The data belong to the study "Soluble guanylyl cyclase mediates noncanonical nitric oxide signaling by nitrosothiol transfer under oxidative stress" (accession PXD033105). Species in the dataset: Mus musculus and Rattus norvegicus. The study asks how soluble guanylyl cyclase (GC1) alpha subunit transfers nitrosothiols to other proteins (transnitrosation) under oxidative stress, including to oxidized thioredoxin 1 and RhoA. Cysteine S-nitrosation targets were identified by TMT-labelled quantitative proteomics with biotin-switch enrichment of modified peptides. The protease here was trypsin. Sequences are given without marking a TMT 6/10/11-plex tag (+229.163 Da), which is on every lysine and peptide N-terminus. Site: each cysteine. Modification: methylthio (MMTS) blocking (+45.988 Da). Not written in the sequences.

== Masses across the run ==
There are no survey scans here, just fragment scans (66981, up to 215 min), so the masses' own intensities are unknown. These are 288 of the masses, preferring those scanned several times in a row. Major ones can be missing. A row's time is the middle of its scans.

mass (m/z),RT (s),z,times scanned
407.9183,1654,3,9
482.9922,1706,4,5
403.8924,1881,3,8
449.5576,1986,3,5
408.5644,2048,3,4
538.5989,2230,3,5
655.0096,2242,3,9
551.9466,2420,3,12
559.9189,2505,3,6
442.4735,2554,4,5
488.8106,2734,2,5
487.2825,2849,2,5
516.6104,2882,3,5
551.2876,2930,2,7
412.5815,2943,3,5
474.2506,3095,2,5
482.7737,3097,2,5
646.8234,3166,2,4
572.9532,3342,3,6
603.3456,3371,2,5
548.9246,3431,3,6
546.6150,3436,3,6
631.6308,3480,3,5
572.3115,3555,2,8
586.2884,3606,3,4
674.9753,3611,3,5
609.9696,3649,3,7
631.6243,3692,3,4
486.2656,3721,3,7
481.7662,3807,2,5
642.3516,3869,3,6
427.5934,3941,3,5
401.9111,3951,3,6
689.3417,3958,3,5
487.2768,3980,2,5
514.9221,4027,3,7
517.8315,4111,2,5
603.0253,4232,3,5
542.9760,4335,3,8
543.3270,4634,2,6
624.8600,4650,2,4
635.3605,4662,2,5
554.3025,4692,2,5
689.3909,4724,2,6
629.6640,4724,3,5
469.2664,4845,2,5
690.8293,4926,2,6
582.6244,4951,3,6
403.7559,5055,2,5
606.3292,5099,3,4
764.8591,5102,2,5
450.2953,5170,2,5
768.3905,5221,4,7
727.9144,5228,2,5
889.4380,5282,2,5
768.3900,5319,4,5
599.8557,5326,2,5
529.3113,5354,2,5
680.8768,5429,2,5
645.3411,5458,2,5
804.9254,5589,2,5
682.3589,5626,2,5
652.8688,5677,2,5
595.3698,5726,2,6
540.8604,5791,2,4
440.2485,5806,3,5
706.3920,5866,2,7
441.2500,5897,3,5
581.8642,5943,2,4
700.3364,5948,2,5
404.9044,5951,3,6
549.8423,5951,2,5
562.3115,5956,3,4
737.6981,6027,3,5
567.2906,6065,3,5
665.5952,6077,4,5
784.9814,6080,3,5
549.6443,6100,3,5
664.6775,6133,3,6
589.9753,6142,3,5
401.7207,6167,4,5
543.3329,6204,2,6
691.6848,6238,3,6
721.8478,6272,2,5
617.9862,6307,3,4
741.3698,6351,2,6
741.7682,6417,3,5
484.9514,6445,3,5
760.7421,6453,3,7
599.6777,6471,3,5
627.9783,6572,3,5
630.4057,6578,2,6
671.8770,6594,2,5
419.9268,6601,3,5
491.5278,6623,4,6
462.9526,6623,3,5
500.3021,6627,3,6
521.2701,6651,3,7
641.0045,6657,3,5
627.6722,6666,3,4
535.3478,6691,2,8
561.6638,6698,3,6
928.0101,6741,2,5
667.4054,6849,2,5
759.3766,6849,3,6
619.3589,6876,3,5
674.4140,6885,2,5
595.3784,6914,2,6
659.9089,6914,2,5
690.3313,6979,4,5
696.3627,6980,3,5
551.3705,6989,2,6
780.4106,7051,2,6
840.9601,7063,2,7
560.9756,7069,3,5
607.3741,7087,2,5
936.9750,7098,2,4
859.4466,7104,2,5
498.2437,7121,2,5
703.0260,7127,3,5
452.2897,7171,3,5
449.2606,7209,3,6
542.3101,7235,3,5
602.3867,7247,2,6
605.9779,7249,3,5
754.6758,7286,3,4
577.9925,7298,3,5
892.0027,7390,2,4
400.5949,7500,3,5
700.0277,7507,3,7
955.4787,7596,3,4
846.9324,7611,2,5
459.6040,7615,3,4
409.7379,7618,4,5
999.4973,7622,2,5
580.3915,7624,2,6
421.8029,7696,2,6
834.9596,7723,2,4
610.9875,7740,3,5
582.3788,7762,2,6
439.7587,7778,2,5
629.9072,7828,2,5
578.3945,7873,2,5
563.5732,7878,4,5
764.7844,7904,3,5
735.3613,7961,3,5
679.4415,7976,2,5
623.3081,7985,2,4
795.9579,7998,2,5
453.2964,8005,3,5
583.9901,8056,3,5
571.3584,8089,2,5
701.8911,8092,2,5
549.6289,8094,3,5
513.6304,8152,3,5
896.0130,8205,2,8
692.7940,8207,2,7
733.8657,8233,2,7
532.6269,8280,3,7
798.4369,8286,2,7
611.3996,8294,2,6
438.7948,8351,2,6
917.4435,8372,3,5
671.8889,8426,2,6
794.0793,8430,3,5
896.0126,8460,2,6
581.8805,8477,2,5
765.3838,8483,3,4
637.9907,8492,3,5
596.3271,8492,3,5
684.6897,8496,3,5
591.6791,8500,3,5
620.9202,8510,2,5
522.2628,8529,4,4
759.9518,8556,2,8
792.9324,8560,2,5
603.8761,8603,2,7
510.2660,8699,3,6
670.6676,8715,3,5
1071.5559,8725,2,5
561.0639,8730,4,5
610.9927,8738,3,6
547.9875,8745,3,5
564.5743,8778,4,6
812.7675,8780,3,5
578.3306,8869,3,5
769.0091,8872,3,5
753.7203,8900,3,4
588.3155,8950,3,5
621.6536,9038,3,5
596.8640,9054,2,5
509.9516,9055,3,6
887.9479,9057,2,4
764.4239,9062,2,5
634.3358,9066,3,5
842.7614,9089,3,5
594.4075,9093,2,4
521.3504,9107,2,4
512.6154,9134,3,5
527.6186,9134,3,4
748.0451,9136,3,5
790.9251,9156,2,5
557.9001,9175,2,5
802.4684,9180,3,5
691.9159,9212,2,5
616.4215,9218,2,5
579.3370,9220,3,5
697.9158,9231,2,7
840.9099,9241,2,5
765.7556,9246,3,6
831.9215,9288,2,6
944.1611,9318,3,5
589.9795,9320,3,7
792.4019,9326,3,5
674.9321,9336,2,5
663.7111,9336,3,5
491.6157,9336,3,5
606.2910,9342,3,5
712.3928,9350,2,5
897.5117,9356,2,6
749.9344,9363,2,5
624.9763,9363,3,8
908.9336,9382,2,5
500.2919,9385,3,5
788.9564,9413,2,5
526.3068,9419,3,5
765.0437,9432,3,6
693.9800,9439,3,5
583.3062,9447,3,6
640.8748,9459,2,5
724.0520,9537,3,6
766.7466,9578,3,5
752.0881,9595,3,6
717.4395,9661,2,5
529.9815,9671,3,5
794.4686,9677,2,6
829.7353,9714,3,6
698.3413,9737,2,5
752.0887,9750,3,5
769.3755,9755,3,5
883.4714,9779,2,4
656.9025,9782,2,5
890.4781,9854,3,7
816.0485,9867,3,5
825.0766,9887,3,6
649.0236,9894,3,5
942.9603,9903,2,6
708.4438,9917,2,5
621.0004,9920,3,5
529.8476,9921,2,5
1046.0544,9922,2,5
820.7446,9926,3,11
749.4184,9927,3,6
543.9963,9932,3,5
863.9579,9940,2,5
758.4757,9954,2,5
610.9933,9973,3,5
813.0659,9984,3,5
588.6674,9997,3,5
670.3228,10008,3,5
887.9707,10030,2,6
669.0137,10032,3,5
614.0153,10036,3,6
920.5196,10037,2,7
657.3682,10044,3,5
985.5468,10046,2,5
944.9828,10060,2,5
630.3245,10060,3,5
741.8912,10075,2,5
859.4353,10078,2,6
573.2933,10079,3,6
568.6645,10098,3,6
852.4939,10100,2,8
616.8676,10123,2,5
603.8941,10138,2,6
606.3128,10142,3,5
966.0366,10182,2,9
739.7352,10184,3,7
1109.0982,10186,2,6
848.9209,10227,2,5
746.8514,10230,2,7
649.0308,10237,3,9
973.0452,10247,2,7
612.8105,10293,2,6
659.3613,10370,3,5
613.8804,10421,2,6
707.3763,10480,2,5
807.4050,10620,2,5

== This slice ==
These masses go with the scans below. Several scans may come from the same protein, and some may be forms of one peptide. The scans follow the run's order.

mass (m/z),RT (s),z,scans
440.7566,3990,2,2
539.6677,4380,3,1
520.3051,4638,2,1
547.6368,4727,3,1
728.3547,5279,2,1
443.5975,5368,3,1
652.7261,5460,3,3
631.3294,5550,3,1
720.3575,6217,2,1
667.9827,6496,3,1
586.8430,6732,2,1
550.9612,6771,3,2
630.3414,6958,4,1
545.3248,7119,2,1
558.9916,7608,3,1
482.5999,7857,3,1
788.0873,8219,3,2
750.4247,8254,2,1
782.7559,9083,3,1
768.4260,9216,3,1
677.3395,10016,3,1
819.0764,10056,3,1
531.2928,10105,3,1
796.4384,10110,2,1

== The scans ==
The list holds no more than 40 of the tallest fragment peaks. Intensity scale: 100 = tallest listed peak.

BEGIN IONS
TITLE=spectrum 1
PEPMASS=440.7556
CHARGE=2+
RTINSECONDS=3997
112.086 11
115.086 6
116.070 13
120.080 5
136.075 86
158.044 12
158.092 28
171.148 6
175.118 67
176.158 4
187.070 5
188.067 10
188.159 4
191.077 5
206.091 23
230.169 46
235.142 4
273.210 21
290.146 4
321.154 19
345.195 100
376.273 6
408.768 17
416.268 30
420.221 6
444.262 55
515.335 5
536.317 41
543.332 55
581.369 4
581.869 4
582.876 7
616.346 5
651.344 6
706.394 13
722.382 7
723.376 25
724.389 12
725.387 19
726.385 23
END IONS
Candidate peptides: unassigned

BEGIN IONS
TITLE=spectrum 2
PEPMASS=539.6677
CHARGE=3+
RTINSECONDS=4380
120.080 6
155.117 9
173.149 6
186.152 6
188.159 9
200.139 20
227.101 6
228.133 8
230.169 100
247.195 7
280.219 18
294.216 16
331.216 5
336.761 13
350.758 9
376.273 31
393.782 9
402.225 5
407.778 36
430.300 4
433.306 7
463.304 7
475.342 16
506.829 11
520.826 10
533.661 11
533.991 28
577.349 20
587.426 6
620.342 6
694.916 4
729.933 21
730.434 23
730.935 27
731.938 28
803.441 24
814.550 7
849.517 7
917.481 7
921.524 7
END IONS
Candidate peptides:
1. KINPENSK	very high, 99%
Source protein: Nuclear migration protein nudC (Nudc, Q63525, Rattus norvegicus)
Assignments: 230.17 = tag ion, 294.22 = b1²⁺, 350.76 = b2²⁺, 376.27 = y1, 402.23 = y5²⁺, 407.78 = b3²⁺, 463.30 = y2, 520.83 = b5²⁺, 533.66 = parent-H2O³⁺, 533.99 = parent-NH3³⁺, 577.35 = y3, 587.43 = b1, 803.44 = y5, 814.55 = b3, 917.48 = y6

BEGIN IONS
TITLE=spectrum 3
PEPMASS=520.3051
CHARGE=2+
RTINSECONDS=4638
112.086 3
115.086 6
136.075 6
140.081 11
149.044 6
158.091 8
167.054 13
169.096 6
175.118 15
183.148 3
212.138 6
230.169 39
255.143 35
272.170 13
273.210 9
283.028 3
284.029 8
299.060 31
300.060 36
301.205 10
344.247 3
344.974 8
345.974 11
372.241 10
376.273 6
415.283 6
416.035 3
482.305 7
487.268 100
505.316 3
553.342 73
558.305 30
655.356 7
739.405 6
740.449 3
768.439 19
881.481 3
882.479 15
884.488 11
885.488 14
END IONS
Candidate peptides:
1. AADAPLPR	very high, 99%
Source protein: GDP-fucose protein O-fucosyltransferase 4 (Fut11, Q68FV3, Rattus norvegicus)
Assignments: 112.09 = imm R-NH3, 158.09 = y1-NH3, 169.10 = AP internal, 175.12 = y1, 230.17 = tag ion, 255.14 = y2-NH3, 272.17 = y2, 273.21 = a1, 301.21 = b1, 344.25 = a2, 372.24 = b2, 482.31 = y4, 487.27 = b3, 553.34 = y5, 558.31 = b4, 655.36 = b5, 739.41 = y7, 740.45 = a6, 768.44 = b6

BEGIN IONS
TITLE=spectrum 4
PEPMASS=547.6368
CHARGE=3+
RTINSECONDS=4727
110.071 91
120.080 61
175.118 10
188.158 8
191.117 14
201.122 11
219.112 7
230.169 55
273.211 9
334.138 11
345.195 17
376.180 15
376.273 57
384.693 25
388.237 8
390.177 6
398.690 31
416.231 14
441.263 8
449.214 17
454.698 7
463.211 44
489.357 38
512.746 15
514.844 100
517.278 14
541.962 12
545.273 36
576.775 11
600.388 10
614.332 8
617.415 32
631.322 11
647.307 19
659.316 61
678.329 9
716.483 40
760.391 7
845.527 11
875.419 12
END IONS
Candidate peptides:
1. DAENHEVQLK	very high, 99%
Source protein: Nuclear migration protein nudC (Nudc, Q63525, Rattus norvegicus)
Assignments: 110.07 = imm H, 230.17 = tag ion, 345.20 = b1, 376.27 = y1, 388.24 = a2, 390.18 = b5-NH3²⁺, 398.69 = b5²⁺, 416.23 = b2, 454.70 = b6-NH3²⁺, 463.21 = b6²⁺, 489.36 = y2, 512.75 = b7²⁺, 517.28 = a3, 541.96 = parent-NH3³⁺, 545.27 = b3, 576.78 = b8²⁺, 600.39 = y3-NH3, 617.42 = y3, 631.32 = a4, 659.32 = b4, 716.48 = y4, 845.53 = y5

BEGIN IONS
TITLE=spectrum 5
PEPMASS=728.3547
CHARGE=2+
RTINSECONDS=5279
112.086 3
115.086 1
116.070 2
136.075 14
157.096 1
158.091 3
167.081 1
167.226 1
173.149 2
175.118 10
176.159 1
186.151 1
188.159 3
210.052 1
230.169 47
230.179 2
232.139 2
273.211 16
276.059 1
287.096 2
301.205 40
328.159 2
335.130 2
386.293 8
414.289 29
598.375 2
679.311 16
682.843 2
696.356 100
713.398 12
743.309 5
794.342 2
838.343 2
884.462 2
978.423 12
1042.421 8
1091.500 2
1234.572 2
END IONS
Candidate peptides:
1. AIPSDGNYSM[+15.9949]R	very high, 99%
Source protein: Aromatic-L-amino-acid decarboxylase (Ddc, P14173, Rattus norvegicus)
Assignments: 112.09 = imm R-NH3, 136.08 = imm Y, 158.09 = y1-NH3, 175.12 = y1, 230.17 = tag ion, 273.21 = a1, 287.10 = DGN internal, 301.21 = b1, 335.13 = GNY internal, 386.29 = a2, 414.29 = b2, 598.38 = b4, 679.31 = y6-CH4SO, 696.36 = parent-CH4SO²⁺, 713.40 = b5, 743.31 = y6, 794.34 = y7-CH4SO, 884.46 = b7, 978.42 = y9-CH4SO, 1042.42 = y9, 1091.50 = y10-CH4SO

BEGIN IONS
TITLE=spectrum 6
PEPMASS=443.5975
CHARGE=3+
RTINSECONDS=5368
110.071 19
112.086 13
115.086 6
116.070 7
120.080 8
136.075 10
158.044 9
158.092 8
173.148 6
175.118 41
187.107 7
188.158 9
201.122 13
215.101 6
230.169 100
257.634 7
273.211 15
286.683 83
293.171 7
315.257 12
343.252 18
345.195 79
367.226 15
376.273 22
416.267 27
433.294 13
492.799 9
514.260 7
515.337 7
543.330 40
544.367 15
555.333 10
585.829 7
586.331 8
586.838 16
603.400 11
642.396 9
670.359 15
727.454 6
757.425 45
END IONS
Candidate peptides:
1. DVVVDIQRR	very high, 99%
Source protein: Nuclear migration protein nudC (Nudc, Q63525, Rattus norvegicus)
Assignments: 112.09 = imm R-NH3, 158.09 = y1-NH3, 175.12 = y1, 187.11 = VD-CO internal, 215.10 = VD internal, 230.17 = tag ion, 286.68 = y4²⁺, 345.20 = b1, 416.27 = a2, 492.80 = y8²⁺, 515.34 = a3, 543.33 = b3, 555.33 = y4-NH3, 642.40 = b4, 670.36 = y5-NH3, 757.43 = b5

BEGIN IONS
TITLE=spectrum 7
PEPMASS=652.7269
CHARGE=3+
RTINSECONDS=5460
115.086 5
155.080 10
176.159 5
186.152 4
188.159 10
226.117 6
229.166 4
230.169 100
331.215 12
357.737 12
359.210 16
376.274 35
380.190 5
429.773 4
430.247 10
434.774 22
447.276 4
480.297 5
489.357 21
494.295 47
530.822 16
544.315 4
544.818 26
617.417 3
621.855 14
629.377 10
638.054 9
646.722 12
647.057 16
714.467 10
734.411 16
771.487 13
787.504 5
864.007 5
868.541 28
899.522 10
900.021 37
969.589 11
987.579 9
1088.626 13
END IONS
Candidate peptides:
1. EAKAETPGPQIK	very high, 99%
Source protein: Nuclear migration protein nudC (Nudc, Q63525, Rattus norvegicus)
Assignments: 155.08 = PG internal, 226.12 = PQ internal, 230.17 = tag ion, 331.22 = a1, 357.74 = y4²⁺, 359.21 = b1, 376.27 = y1, 380.19 = PGPQ internal, 429.77 = b4²⁺, 430.25 = b2, 434.77 = y6²⁺, 489.36 = y2, 494.30 = b5²⁺, 544.82 = b6²⁺, 617.42 = y3, 621.86 = b8²⁺, 629.38 = AKAE internal, 646.72 = parent-H2O³⁺, 647.06 = parent-NH3³⁺, 714.47 = y4, 734.41 = b10²⁺, 771.49 = y5, 787.50 = b3, 868.54 = y6, 969.59 = y7, 987.58 = b5, 1088.63 = b6

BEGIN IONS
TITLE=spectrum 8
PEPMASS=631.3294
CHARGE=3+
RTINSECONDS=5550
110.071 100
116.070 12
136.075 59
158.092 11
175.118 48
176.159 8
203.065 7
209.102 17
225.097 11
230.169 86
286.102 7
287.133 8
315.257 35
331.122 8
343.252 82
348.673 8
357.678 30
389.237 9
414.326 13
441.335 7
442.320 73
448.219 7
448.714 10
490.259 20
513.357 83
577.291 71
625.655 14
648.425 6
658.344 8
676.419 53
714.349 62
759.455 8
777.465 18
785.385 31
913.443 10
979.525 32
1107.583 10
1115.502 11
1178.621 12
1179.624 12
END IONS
Candidate peptides:
1. LVAYTSDQAHSSVER	high, 90%
Source protein: Aromatic-L-amino-acid decarboxylase (Ddc, P14173, Rattus norvegicus)
Assignments: 110.07 = imm H, 136.08 = imm Y, 158.09 = y1-NH3, 175.12 = y1, 203.07 = SD internal, 209.10 = AH internal, 225.10 = HS internal, 230.17 = tag ion, 287.13 = y2-NH3, 315.26 = a1, 331.12 = SDQ internal, 343.25 = b1, 348.67 = y6-H2O²⁺, 357.68 = y6²⁺, 414.33 = a2, 442.32 = b2, 448.22 = y8-H2O²⁺, 448.71 = y8-NH3²⁺, 490.26 = y4, 513.36 = b3, 577.29 = y5, 625.66 = parent-NH3³⁺, 648.43 = a4, 658.34 = b10²⁺, 676.42 = b4, 714.35 = y6, 759.46 = b5-H2O, 777.47 = b5, 785.39 = y7, 913.44 = y8, 979.53 = b7, 1107.58 = b8, 1115.50 = y10, 1178.62 = b9, 1179.62 = b9+i

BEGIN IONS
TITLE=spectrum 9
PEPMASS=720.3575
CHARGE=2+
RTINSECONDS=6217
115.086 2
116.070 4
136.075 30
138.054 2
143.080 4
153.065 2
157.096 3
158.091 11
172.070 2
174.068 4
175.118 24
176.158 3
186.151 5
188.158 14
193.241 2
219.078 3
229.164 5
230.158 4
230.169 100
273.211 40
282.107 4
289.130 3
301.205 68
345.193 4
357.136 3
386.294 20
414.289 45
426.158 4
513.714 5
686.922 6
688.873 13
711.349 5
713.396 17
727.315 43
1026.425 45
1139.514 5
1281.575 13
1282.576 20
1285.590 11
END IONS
Compared with scan 5, this peptide measures about 15.99 Da lighter. Recurring here: that scan's b1, b2, b5 and y1. Shifted by that mass: scan 5's y6 to 727.32, y9 to 1026.43.
Candidate peptides:
1. AIPSDGNYSMR	high, 90%
Source protein: Aromatic-L-amino-acid decarboxylase (Ddc, P14173, Rattus norvegicus)
Assignments: 136.08 = imm Y, 158.09 = y1-NH3, 172.07 = GN internal, 175.12 = y1, 219.08 = SM internal, 230.17 = tag ion, 273.21 = a1, 289.13 = y2-NH3, 301.21 = b1, 357.14 = PSDG internal, 386.29 = a2, 414.29 = b2, 513.71 = y9²⁺, 711.35 = parent-H2O²⁺, 713.40 = b5, 727.32 = y6, 1026.43 = y9, 1139.51 = y10

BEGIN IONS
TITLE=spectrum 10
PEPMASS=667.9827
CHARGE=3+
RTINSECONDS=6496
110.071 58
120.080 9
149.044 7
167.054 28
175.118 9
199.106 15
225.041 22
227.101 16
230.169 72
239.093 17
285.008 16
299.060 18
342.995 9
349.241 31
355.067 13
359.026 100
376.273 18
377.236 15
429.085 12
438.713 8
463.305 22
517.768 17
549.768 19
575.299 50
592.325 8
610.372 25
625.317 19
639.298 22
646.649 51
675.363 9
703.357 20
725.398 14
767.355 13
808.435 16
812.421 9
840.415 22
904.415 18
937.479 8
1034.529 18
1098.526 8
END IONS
Candidate peptides:
1. FM[+15.9949]DQHPEM[+15.9949]DFSK	very high, 99%
Source protein: Nuclear migration protein nudC (Nudc, Q63525, Rattus norvegicus)
Assignments: 110.07 = imm H, 120.08 = imm F, 230.17 = tag ion, 349.24 = a1, 376.27 = y1, 377.24 = b1, 463.31 = y2, 517.77 = y7-CH4SO²⁺, 549.77 = y7²⁺, 575.30 = b3-CH4SO, 610.37 = y3, 639.30 = b3, 646.65 = parent-CH4SO³⁺, 703.36 = b4-CH4SO, 725.40 = y4, 767.36 = b4, 808.44 = y5-CH4SO, 840.42 = b5-CH4SO, 904.42 = b5, 937.48 = y6-CH4SO, 1034.53 = y7-CH4SO, 1098.53 = y7

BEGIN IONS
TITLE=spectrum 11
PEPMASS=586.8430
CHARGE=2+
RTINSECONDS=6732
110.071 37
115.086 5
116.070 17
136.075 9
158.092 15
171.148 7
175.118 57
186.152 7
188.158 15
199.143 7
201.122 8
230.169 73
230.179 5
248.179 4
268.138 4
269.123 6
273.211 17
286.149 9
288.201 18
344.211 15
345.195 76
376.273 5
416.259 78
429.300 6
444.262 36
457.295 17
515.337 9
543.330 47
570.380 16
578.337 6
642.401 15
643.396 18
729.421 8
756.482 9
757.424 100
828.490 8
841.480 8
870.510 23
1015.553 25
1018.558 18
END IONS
Against scan 6, the neutral mass is about 156.10 Da lighter. Recurring here: that scan's b1, b3, b4, b5 and y1.
Candidate peptides:
1. DVVVDIQR	very high, 99%
Source protein: Nuclear migration protein nudC (Nudc, Q63525, Rattus norvegicus)
Assignments: 158.09 = y1-NH3, 171.15 = VV-CO internal, 175.12 = y1, 199.14 = VV internal, 230.17 = tag ion, 286.15 = y2-NH3, 345.20 = b1, 416.26 = y3, 444.26 = b2, 515.34 = a3, 543.33 = b3, 642.40 = b4, 729.42 = y6, 757.42 = b5, 828.49 = y7, 870.51 = b6

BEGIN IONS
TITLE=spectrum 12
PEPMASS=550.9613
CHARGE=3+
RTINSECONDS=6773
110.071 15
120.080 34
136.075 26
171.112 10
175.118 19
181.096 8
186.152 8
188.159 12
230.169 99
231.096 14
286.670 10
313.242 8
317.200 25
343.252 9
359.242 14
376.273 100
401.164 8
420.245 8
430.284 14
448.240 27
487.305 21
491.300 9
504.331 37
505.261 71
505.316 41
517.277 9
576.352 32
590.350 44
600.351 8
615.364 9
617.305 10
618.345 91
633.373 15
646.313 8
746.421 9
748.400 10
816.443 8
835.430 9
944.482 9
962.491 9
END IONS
Candidate peptides:
1. SMGLPTSDEQK	very high, 99%
Source protein: Nuclear migration protein nudC (Nudc, Q63525, Rattus norvegicus)
Assignments: 171.11 = GL internal, 230.17 = tag ion, 317.20 = b1, 376.27 = y1, 401.16 = PTSD internal, 420.25 = a2, 448.24 = b2, 487.31 = y2-NH3, 504.33 = y2, 505.26 = b3, 590.35 = a4, 615.36 = y3-H2O, 618.35 = b4, 633.37 = y3, 748.40 = y4, 816.44 = b6, 835.43 = y5

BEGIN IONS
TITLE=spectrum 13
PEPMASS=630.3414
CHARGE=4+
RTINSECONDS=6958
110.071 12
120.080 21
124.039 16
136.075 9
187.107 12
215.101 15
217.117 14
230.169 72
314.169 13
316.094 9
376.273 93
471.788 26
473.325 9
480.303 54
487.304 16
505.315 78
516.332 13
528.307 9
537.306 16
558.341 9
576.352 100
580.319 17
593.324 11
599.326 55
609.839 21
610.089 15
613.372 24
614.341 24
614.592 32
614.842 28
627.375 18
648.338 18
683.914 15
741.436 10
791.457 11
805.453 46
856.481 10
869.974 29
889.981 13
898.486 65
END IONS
Candidate peptides:
1. RKTDFFIGGEEGM[+15.9949]AEK	very high, 99%
Source protein: Nuclear migration protein nudC (Nudc, Q63525, Rattus norvegicus)
Assignments: 120.08 = imm F, 230.17 = tag ion, 376.27 = y1, 471.79 = b4-NH3²⁺, 480.30 = b4²⁺, 487.30 = y2-H2O, 505.32 = y2, 537.31 = b10³⁺, 558.34 = y3-H2O, 576.35 = y3, 580.32 = b11³⁺, 599.33 = b12³⁺, 614.34 = parent-CH4SO⁴⁺, 614.59 = parent-CH4SO⁴⁺+i, 614.84 = parent-CH4SO⁴⁺+2i, 627.38 = b6²⁺, 648.34 = b13³⁺, 683.91 = b7²⁺, 805.45 = b10²⁺, 869.97 = b11²⁺, 898.49 = b12²⁺

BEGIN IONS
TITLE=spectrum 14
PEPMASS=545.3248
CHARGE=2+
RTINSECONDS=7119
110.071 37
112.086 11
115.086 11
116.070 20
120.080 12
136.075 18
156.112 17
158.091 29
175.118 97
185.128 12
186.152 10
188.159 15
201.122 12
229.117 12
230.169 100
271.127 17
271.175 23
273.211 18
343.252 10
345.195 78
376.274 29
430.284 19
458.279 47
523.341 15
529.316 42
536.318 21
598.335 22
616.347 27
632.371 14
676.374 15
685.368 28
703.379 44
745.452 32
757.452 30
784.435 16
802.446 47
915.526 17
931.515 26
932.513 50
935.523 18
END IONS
Candidate peptides:
1. DLASSVLR	very high, 99%
Source protein: Aromatic-L-amino-acid decarboxylase (Ddc, P14173, Rattus norvegicus)
Assignments: 112.09 = imm R-NH3, 158.09 = y1-NH3, 175.12 = y1, 185.13 = LA internal, 230.17 = tag ion, 271.18 = y2-NH3, 345.20 = b1, 430.28 = a2, 458.28 = b2, 529.32 = b3, 536.32 = parent-H2O²⁺, 598.34 = b4-H2O, 616.35 = b4, 632.37 = y6, 685.37 = b5-H2O, 703.38 = b5, 745.45 = y7, 784.44 = b6-H2O, 802.45 = b6, 915.53 = b7

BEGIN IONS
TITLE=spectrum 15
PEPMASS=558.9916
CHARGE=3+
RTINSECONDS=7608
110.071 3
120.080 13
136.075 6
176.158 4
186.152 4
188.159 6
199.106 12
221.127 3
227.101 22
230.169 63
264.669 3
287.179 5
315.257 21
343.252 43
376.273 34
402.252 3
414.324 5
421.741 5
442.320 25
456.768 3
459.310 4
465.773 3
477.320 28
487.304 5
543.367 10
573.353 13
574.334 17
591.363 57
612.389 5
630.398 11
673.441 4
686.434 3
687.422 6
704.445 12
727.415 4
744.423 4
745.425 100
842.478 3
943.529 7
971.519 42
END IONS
Candidate peptides:
1. LVTSDPEINTK	very high, 99%
Source protein: Nuclear migration protein nudC (Nudc, Q63525, Rattus norvegicus)
Assignments: 199.11 = PE-CO internal, 227.10 = PE internal, 230.17 = tag ion, 287.18 = y3-H2O²⁺, 315.26 = a1, 343.25 = b1, 376.27 = y1, 414.32 = a2, 442.32 = b2, 456.77 = y6-H2O²⁺, 459.31 = y2-H2O, 465.77 = y6²⁺, 477.32 = y2, 543.37 = b3, 573.35 = y3-H2O, 574.33 = y3-NH3, 591.36 = y3, 612.39 = b4-H2O, 630.40 = b4, 686.43 = y4-H2O, 687.42 = y4-NH3, 704.45 = y4, 727.42 = b5-H2O, 745.43 = b5, 842.48 = b6, 943.53 = a7, 971.52 = b7

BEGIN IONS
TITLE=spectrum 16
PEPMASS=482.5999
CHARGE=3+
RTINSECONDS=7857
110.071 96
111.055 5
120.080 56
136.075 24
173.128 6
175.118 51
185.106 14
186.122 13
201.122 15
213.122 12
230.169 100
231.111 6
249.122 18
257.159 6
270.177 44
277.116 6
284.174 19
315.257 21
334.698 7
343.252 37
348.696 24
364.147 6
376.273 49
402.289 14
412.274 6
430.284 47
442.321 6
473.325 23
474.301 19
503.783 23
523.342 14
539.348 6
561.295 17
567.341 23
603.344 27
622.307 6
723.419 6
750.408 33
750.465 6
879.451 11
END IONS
Candidate peptides:
1. LSHEFESLVR	very high, 99%
Source protein: Aromatic-L-amino-acid decarboxylase (Ddc, P14173, Rattus norvegicus)
Assignments: 110.07 = imm H, 120.08 = imm F, 173.13 = SL-CO internal, 175.12 = y1, 201.12 = SL internal, 230.17 = tag ion, 249.12 = EF-CO internal, 257.16 = y2-NH3, 277.12 = EF internal, 284.17 = b3²⁺, 315.26 = a1, 343.25 = b1, 348.70 = b4²⁺, 364.15 = FES internal, 402.29 = a2, 412.27 = b2-H2O, 430.28 = b2, 474.30 = y4, 539.35 = a3, 567.34 = b3, 603.34 = y5, 750.41 = y6, 879.45 = y7

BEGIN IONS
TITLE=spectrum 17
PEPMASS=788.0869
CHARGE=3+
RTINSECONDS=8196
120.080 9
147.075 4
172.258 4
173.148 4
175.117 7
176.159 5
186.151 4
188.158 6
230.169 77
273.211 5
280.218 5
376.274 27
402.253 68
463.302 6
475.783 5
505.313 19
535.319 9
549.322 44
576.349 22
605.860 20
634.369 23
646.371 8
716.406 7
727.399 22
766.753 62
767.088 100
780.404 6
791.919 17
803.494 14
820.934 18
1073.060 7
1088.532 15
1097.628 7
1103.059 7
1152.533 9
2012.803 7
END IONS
Compared with scan 13, the neutral mass is about 156.10 Da lighter. Shared peaks include scan 13's y1, y2 and y3. Moved by the same mass, divided by the ion's charge: that scan's b4²⁺ to 402.25 (b3²⁺ here), b6²⁺ to 549.32 (b5²⁺ here), b7²⁺ to 605.86 (b6²⁺ here), b10²⁺ to 727.40 (b9²⁺ here), b11²⁺ to 791.92 (b10²⁺ here).
Candidate peptides:
1. KTDFFIGGEEGM[+15.9949]AEK	very high, 99%
Source protein: Nuclear migration protein nudC (Nudc, Q63525, Rattus norvegicus)
Assignments: 120.08 = imm F, 230.17 = tag ion, 376.27 = y1, 402.25 = b3²⁺, 475.78 = b4²⁺, 505.31 = y2, 549.32 = b5²⁺, 576.35 = y3, 605.86 = b6²⁺, 634.37 = b7²⁺, 716.41 = y5-CH4SO, 727.40 = b9²⁺, 766.75 = parent-CH4SO³⁺, 767.09 = parent-CH4SO³⁺+i, 780.40 = y5, 791.92 = b10²⁺, 803.49 = b3, 1088.53 = y9-CH4SO, 1097.63 = b5, 1152.53 = y9

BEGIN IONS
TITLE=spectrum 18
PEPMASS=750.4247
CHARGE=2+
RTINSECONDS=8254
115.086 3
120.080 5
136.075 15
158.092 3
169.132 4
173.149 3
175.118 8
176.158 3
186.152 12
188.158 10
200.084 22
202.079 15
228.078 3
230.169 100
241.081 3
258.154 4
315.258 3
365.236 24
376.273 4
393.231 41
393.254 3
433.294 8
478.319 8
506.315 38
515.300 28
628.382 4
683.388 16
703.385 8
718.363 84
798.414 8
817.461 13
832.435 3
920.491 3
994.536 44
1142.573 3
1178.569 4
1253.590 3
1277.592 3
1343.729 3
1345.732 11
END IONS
Candidate peptides:
1. YIPVDSYGK	very high, 99%
Source protein: GDP-fucose protein O-fucosyltransferase 4 (Fut11, Q68FV3, Rattus norvegicus)
Assignments: 136.08 = imm Y, 230.17 = tag ion, 365.24 = a1, 376.27 = y1, 393.23 = b1, 433.29 = y2, 478.32 = a2, 506.32 = b2, 683.39 = y4, 798.41 = y5, 817.46 = b5, 994.54 = y7
Apparently also in the isolation window: LGDLYEEEM[+15.9949]R (2+), giving 175.12 = y1, 515.30 = b3, 628.38 = b4, 920.49 = b6, 1178.57 = b8

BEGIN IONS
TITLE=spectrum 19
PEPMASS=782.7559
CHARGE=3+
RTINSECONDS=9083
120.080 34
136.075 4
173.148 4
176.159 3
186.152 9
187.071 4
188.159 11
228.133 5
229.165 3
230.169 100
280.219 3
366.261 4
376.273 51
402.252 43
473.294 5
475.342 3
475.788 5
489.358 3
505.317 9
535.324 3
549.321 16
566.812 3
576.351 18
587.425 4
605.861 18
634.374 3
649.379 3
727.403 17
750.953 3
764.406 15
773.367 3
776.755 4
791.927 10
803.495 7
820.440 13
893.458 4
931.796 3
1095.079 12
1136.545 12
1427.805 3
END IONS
Relative to scan 17, this peptide measures about 15.99 Da lighter. Shared peaks include that scan's b5²⁺, b6²⁺, b7²⁺, b9²⁺, b10²⁺, y1, y2 and y3. Moved by the same mass: that scan's y5 to 764.41, y9 to 1136.55.
Candidate peptides:
1. KTDFFIGGEEGMAEK	very high, 99%
Source protein: Nuclear migration protein nudC (Nudc, Q63525, Rattus norvegicus)
Assignments: 120.08 = imm F, 187.07 = GE internal, 228.13 = IGG internal, 230.17 = tag ion, 376.27 = y1, 402.25 = b3²⁺, 475.79 = b4²⁺, 505.32 = y2, 549.32 = b5²⁺, 576.35 = y3, 587.43 = b1, 605.86 = b6²⁺, 634.37 = b7²⁺, 727.40 = b9²⁺, 764.41 = y5, 776.76 = parent-H2O³⁺, 791.93 = b10²⁺, 803.50 = b3, 820.44 = b11²⁺, 893.46 = y6, 1136.55 = y9

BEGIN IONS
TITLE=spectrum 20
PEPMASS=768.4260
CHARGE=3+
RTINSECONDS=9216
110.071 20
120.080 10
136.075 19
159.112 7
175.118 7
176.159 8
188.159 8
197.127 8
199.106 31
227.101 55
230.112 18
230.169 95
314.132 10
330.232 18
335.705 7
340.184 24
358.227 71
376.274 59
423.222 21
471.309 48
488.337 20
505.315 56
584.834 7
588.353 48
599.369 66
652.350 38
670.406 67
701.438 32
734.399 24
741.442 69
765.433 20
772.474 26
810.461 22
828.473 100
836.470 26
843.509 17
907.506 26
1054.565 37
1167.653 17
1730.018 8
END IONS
Candidate peptides:
1. QLQAASPELTQAALM[+15.9949]EK	very high, 99%
Source protein: Aromatic-L-amino-acid decarboxylase (Ddc, P14173, Rattus norvegicus)
Assignments: 199.11 = PE-CO internal, 227.10 = PE internal, 230.11 = TQ internal, 230.17 = tag ion, 314.13 = SPE internal, 330.23 = a1, 340.18 = PEL internal, 358.23 = b1, 376.27 = y1, 471.31 = b2, 505.32 = y2, 588.35 = y3-CH4SO, 599.37 = b3, 652.35 = y3, 670.41 = b4, 701.44 = y4-CH4SO, 741.44 = b5, 765.43 = y4, 772.47 = y5-CH4SO, 810.46 = b6-H2O, 828.47 = b6, 836.47 = y5, 843.51 = y6-CH4SO, 907.51 = y6, 1054.57 = b8, 1167.65 = b9

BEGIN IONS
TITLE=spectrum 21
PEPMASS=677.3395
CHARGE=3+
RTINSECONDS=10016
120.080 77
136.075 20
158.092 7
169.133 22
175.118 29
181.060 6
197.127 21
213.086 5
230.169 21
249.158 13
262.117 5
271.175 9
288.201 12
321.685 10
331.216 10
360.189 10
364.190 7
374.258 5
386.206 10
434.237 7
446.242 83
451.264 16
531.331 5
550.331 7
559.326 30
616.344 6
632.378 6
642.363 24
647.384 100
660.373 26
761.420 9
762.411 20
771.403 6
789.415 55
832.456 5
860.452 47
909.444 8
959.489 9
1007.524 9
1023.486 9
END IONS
Candidate peptides:
1. TDLTEAFNM[+15.9949]DPVYLR	very high, 99%
Source protein: Aromatic-L-amino-acid decarboxylase (Ddc, P14173, Rattus norvegicus)
Assignments: 120.08 = imm F, 136.08 = imm Y, 158.09 = y1-NH3, 169.13 = PV-CO internal, 175.12 = y1, 197.13 = PV internal, 213.09 = DP internal, 230.17 = tag ion, 262.12 = FN internal, 271.18 = y2-NH3, 288.20 = y2, 331.22 = b1, 360.19 = PVY internal, 434.24 = y3-NH3, 446.24 = b2, 451.26 = y3, 531.33 = a3, 550.33 = y4, 559.33 = b3, 632.38 = a4, 642.36 = b4-H2O, 647.38 = y5, 660.37 = b4, 761.42 = a5, 762.41 = y6, 771.40 = b5-H2O, 789.42 = b5, 832.46 = a6, 860.45 = b6, 909.44 = y7, 959.49 = y8-CH4SO, 1007.52 = b7, 1023.49 = y8

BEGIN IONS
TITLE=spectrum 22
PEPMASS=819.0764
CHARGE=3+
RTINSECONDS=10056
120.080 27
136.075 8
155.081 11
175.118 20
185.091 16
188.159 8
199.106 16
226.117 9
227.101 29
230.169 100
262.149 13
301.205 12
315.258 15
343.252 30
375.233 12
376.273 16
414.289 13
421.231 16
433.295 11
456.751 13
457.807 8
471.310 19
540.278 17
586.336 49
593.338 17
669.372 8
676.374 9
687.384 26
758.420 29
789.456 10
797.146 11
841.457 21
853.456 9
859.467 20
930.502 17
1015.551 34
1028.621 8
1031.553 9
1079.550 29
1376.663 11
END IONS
Candidate peptides:
1. LQDTATATTEDPELM[+15.9949]AFLSR	very high, 99%
Source protein: GDP-fucose protein O-fucosyltransferase 4 (Fut11, Q68FV3, Rattus norvegicus)
Assignments: 120.08 = imm F, 175.12 = y1, 199.11 = PE-CO internal, 227.10 = PE internal, 230.17 = tag ion, 262.15 = y2, 315.26 = a1, 343.25 = b1, 375.23 = y3, 471.31 = b2, 540.28 = y9²⁺, 586.34 = b3, 593.34 = y5, 669.37 = b4-H2O, 676.37 = y6-CH4SO, 687.38 = b4, 758.42 = b5, 789.46 = y7-CH4SO, 841.46 = b6-H2O, 853.46 = y7, 859.47 = b6, 930.50 = b7, 1015.55 = y9-CH4SO, 1031.55 = b8, 1079.55 = y9, 1376.66 = b11

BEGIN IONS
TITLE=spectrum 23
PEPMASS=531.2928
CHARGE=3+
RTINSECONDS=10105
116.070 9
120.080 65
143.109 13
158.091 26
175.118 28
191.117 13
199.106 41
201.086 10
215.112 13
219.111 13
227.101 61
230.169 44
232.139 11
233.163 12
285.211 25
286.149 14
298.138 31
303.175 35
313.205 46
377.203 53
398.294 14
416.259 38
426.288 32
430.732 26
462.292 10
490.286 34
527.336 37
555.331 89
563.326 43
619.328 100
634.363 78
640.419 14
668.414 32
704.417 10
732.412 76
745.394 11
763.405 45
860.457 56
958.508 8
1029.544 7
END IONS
Candidate peptides:
1. M[+15.9949]LELPEAFLAGR	very high, 99%
Source protein: Aromatic-L-amino-acid decarboxylase (Ddc, P14173, Rattus norvegicus)
Assignments: 120.08 = imm F, 158.09 = y1-NH3, 175.12 = y1, 191.12 = AF-CO internal, 199.11 = PE-CO internal, 201.09 = EA internal, 215.11 = y2-NH3, 219.11 = AF internal, 227.10 = PE internal, 230.17 = tag ion, 232.14 = y2, 286.15 = y3-NH3, 298.14 = PEA internal, 303.18 = y3, 377.20 = b1, 416.26 = y4, 426.29 = b2-CH4SO, 430.73 = y8²⁺, 462.29 = a2, 490.29 = b2, 555.33 = b3-CH4SO, 563.33 = y5, 619.33 = b3, 634.36 = y6, 668.41 = b4-CH4SO, 704.42 = a4, 732.41 = b4, 745.39 = y7-H2O, 763.41 = y7, 860.46 = y8, 958.51 = b6, 1029.54 = b7

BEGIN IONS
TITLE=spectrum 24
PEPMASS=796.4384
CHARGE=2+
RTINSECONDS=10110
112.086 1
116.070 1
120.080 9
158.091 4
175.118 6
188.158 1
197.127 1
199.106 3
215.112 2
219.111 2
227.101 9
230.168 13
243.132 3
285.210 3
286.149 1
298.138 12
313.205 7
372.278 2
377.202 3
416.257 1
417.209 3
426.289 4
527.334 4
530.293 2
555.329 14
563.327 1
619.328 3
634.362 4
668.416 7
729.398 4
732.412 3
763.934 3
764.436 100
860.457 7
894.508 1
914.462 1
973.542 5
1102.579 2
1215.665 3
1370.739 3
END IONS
Same neutral mass as scan 23, at another charge and at about the same time. Shared peaks include that scan's b1, b3, b4, y1, y4, y5, y6 and y8.
Candidate peptides:
1. M[+15.9949]LELPEAFLAGR	very high, 99%
Source protein: Aromatic-L-amino-acid decarboxylase (Ddc, P14173, Rattus norvegicus)
Assignments: 112.09 = imm R-NH3, 120.08 = imm F, 158.09 = y1-NH3, 175.12 = y1, 215.11 = y2-NH3, 230.17 = tag ion, 286.15 = y3-NH3, 298.14 = PEA internal, 377.20 = b1, 416.26 = y4, 426.29 = b2-CH4SO, 555.33 = b3-CH4SO, 563.33 = y5, 619.33 = b3, 634.36 = y6, 668.42 = b4-CH4SO, 732.41 = b4, 764.44 = parent-CH4SO²⁺, 860.46 = y8, 894.51 = b6-CH4SO, 973.54 = y9, 1102.58 = y10, 1215.67 = y11

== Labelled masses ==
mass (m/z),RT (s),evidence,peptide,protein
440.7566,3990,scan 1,unknown,-
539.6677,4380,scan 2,KINPENSK,Nudc
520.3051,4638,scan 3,AADAPLPR,Fut11
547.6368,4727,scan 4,DAENHEVQLK,Nudc
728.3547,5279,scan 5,AIPSDGNYSM[+15.9949]R,Ddc
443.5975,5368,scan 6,DVVVDIQRR,Nudc
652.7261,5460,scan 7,EAKAETPGPQIK,Nudc
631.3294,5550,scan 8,LVAYTSDQAHSSVER,Ddc
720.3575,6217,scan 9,AIPSDGNYSMR,Ddc
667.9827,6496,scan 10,FM[+15.9949]DQHPEM[+15.9949]DFSK,Nudc
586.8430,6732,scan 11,DVVVDIQR,Nudc
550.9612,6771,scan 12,SMGLPTSDEQK,Nudc
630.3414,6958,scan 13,RKTDFFIGGEEGM[+15.9949]AEK,Nudc
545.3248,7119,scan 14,DLASSVLR,Ddc
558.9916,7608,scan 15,LVTSDPEINTK,Nudc
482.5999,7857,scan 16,LSHEFESLVR,Ddc
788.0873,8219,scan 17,KTDFFIGGEEGM[+15.9949]AEK,Nudc
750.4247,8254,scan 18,YIPVDSYGK,Fut11
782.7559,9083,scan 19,KTDFFIGGEEGMAEK,Nudc
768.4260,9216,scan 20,QLQAASPELTQAALM[+15.9949]EK,Ddc
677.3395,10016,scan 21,TDLTEAFNM[+15.9949]DPVYLR,Ddc
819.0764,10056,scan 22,LQDTATATTEDPELM[+15.9949]AFLSR,Fut11
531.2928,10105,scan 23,M[+15.9949]LELPEAFLAGR,Ddc
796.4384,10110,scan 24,M[+15.9949]LELPEAFLAGR,Ddc

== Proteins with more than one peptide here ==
- Scans 2, 4, 6, 7, 10, 11, 12, 13, 15, 17 and 19: 10 peptides of Nuclear migration protein nudC (Nudc, Q63525, Rattus norvegicus). These scans cover residues 38-53, 94-105, 124-133, 198-206, 258-276, 299-309 and 317-328 of its 332 residues.
- Scans 3, 18 and 22: 3 peptides of GDP-fucose protein O-fucosyltransferase 4 (Fut11, Q68FV3, Rattus norvegicus). These scans cover residues 130-137, 235-243 and 255-274 of its 494 residues.
- Scans 5, 8, 9, 14, 16, 20, 21, 23 and 24: 7 peptides of Aromatic-L-amino-acid decarboxylase (Ddc, P14173, Rattus norvegicus). These scans cover residues 125-136, 166-197, 208-218, 320-334, 384-393 and 469-476 of its 480 residues.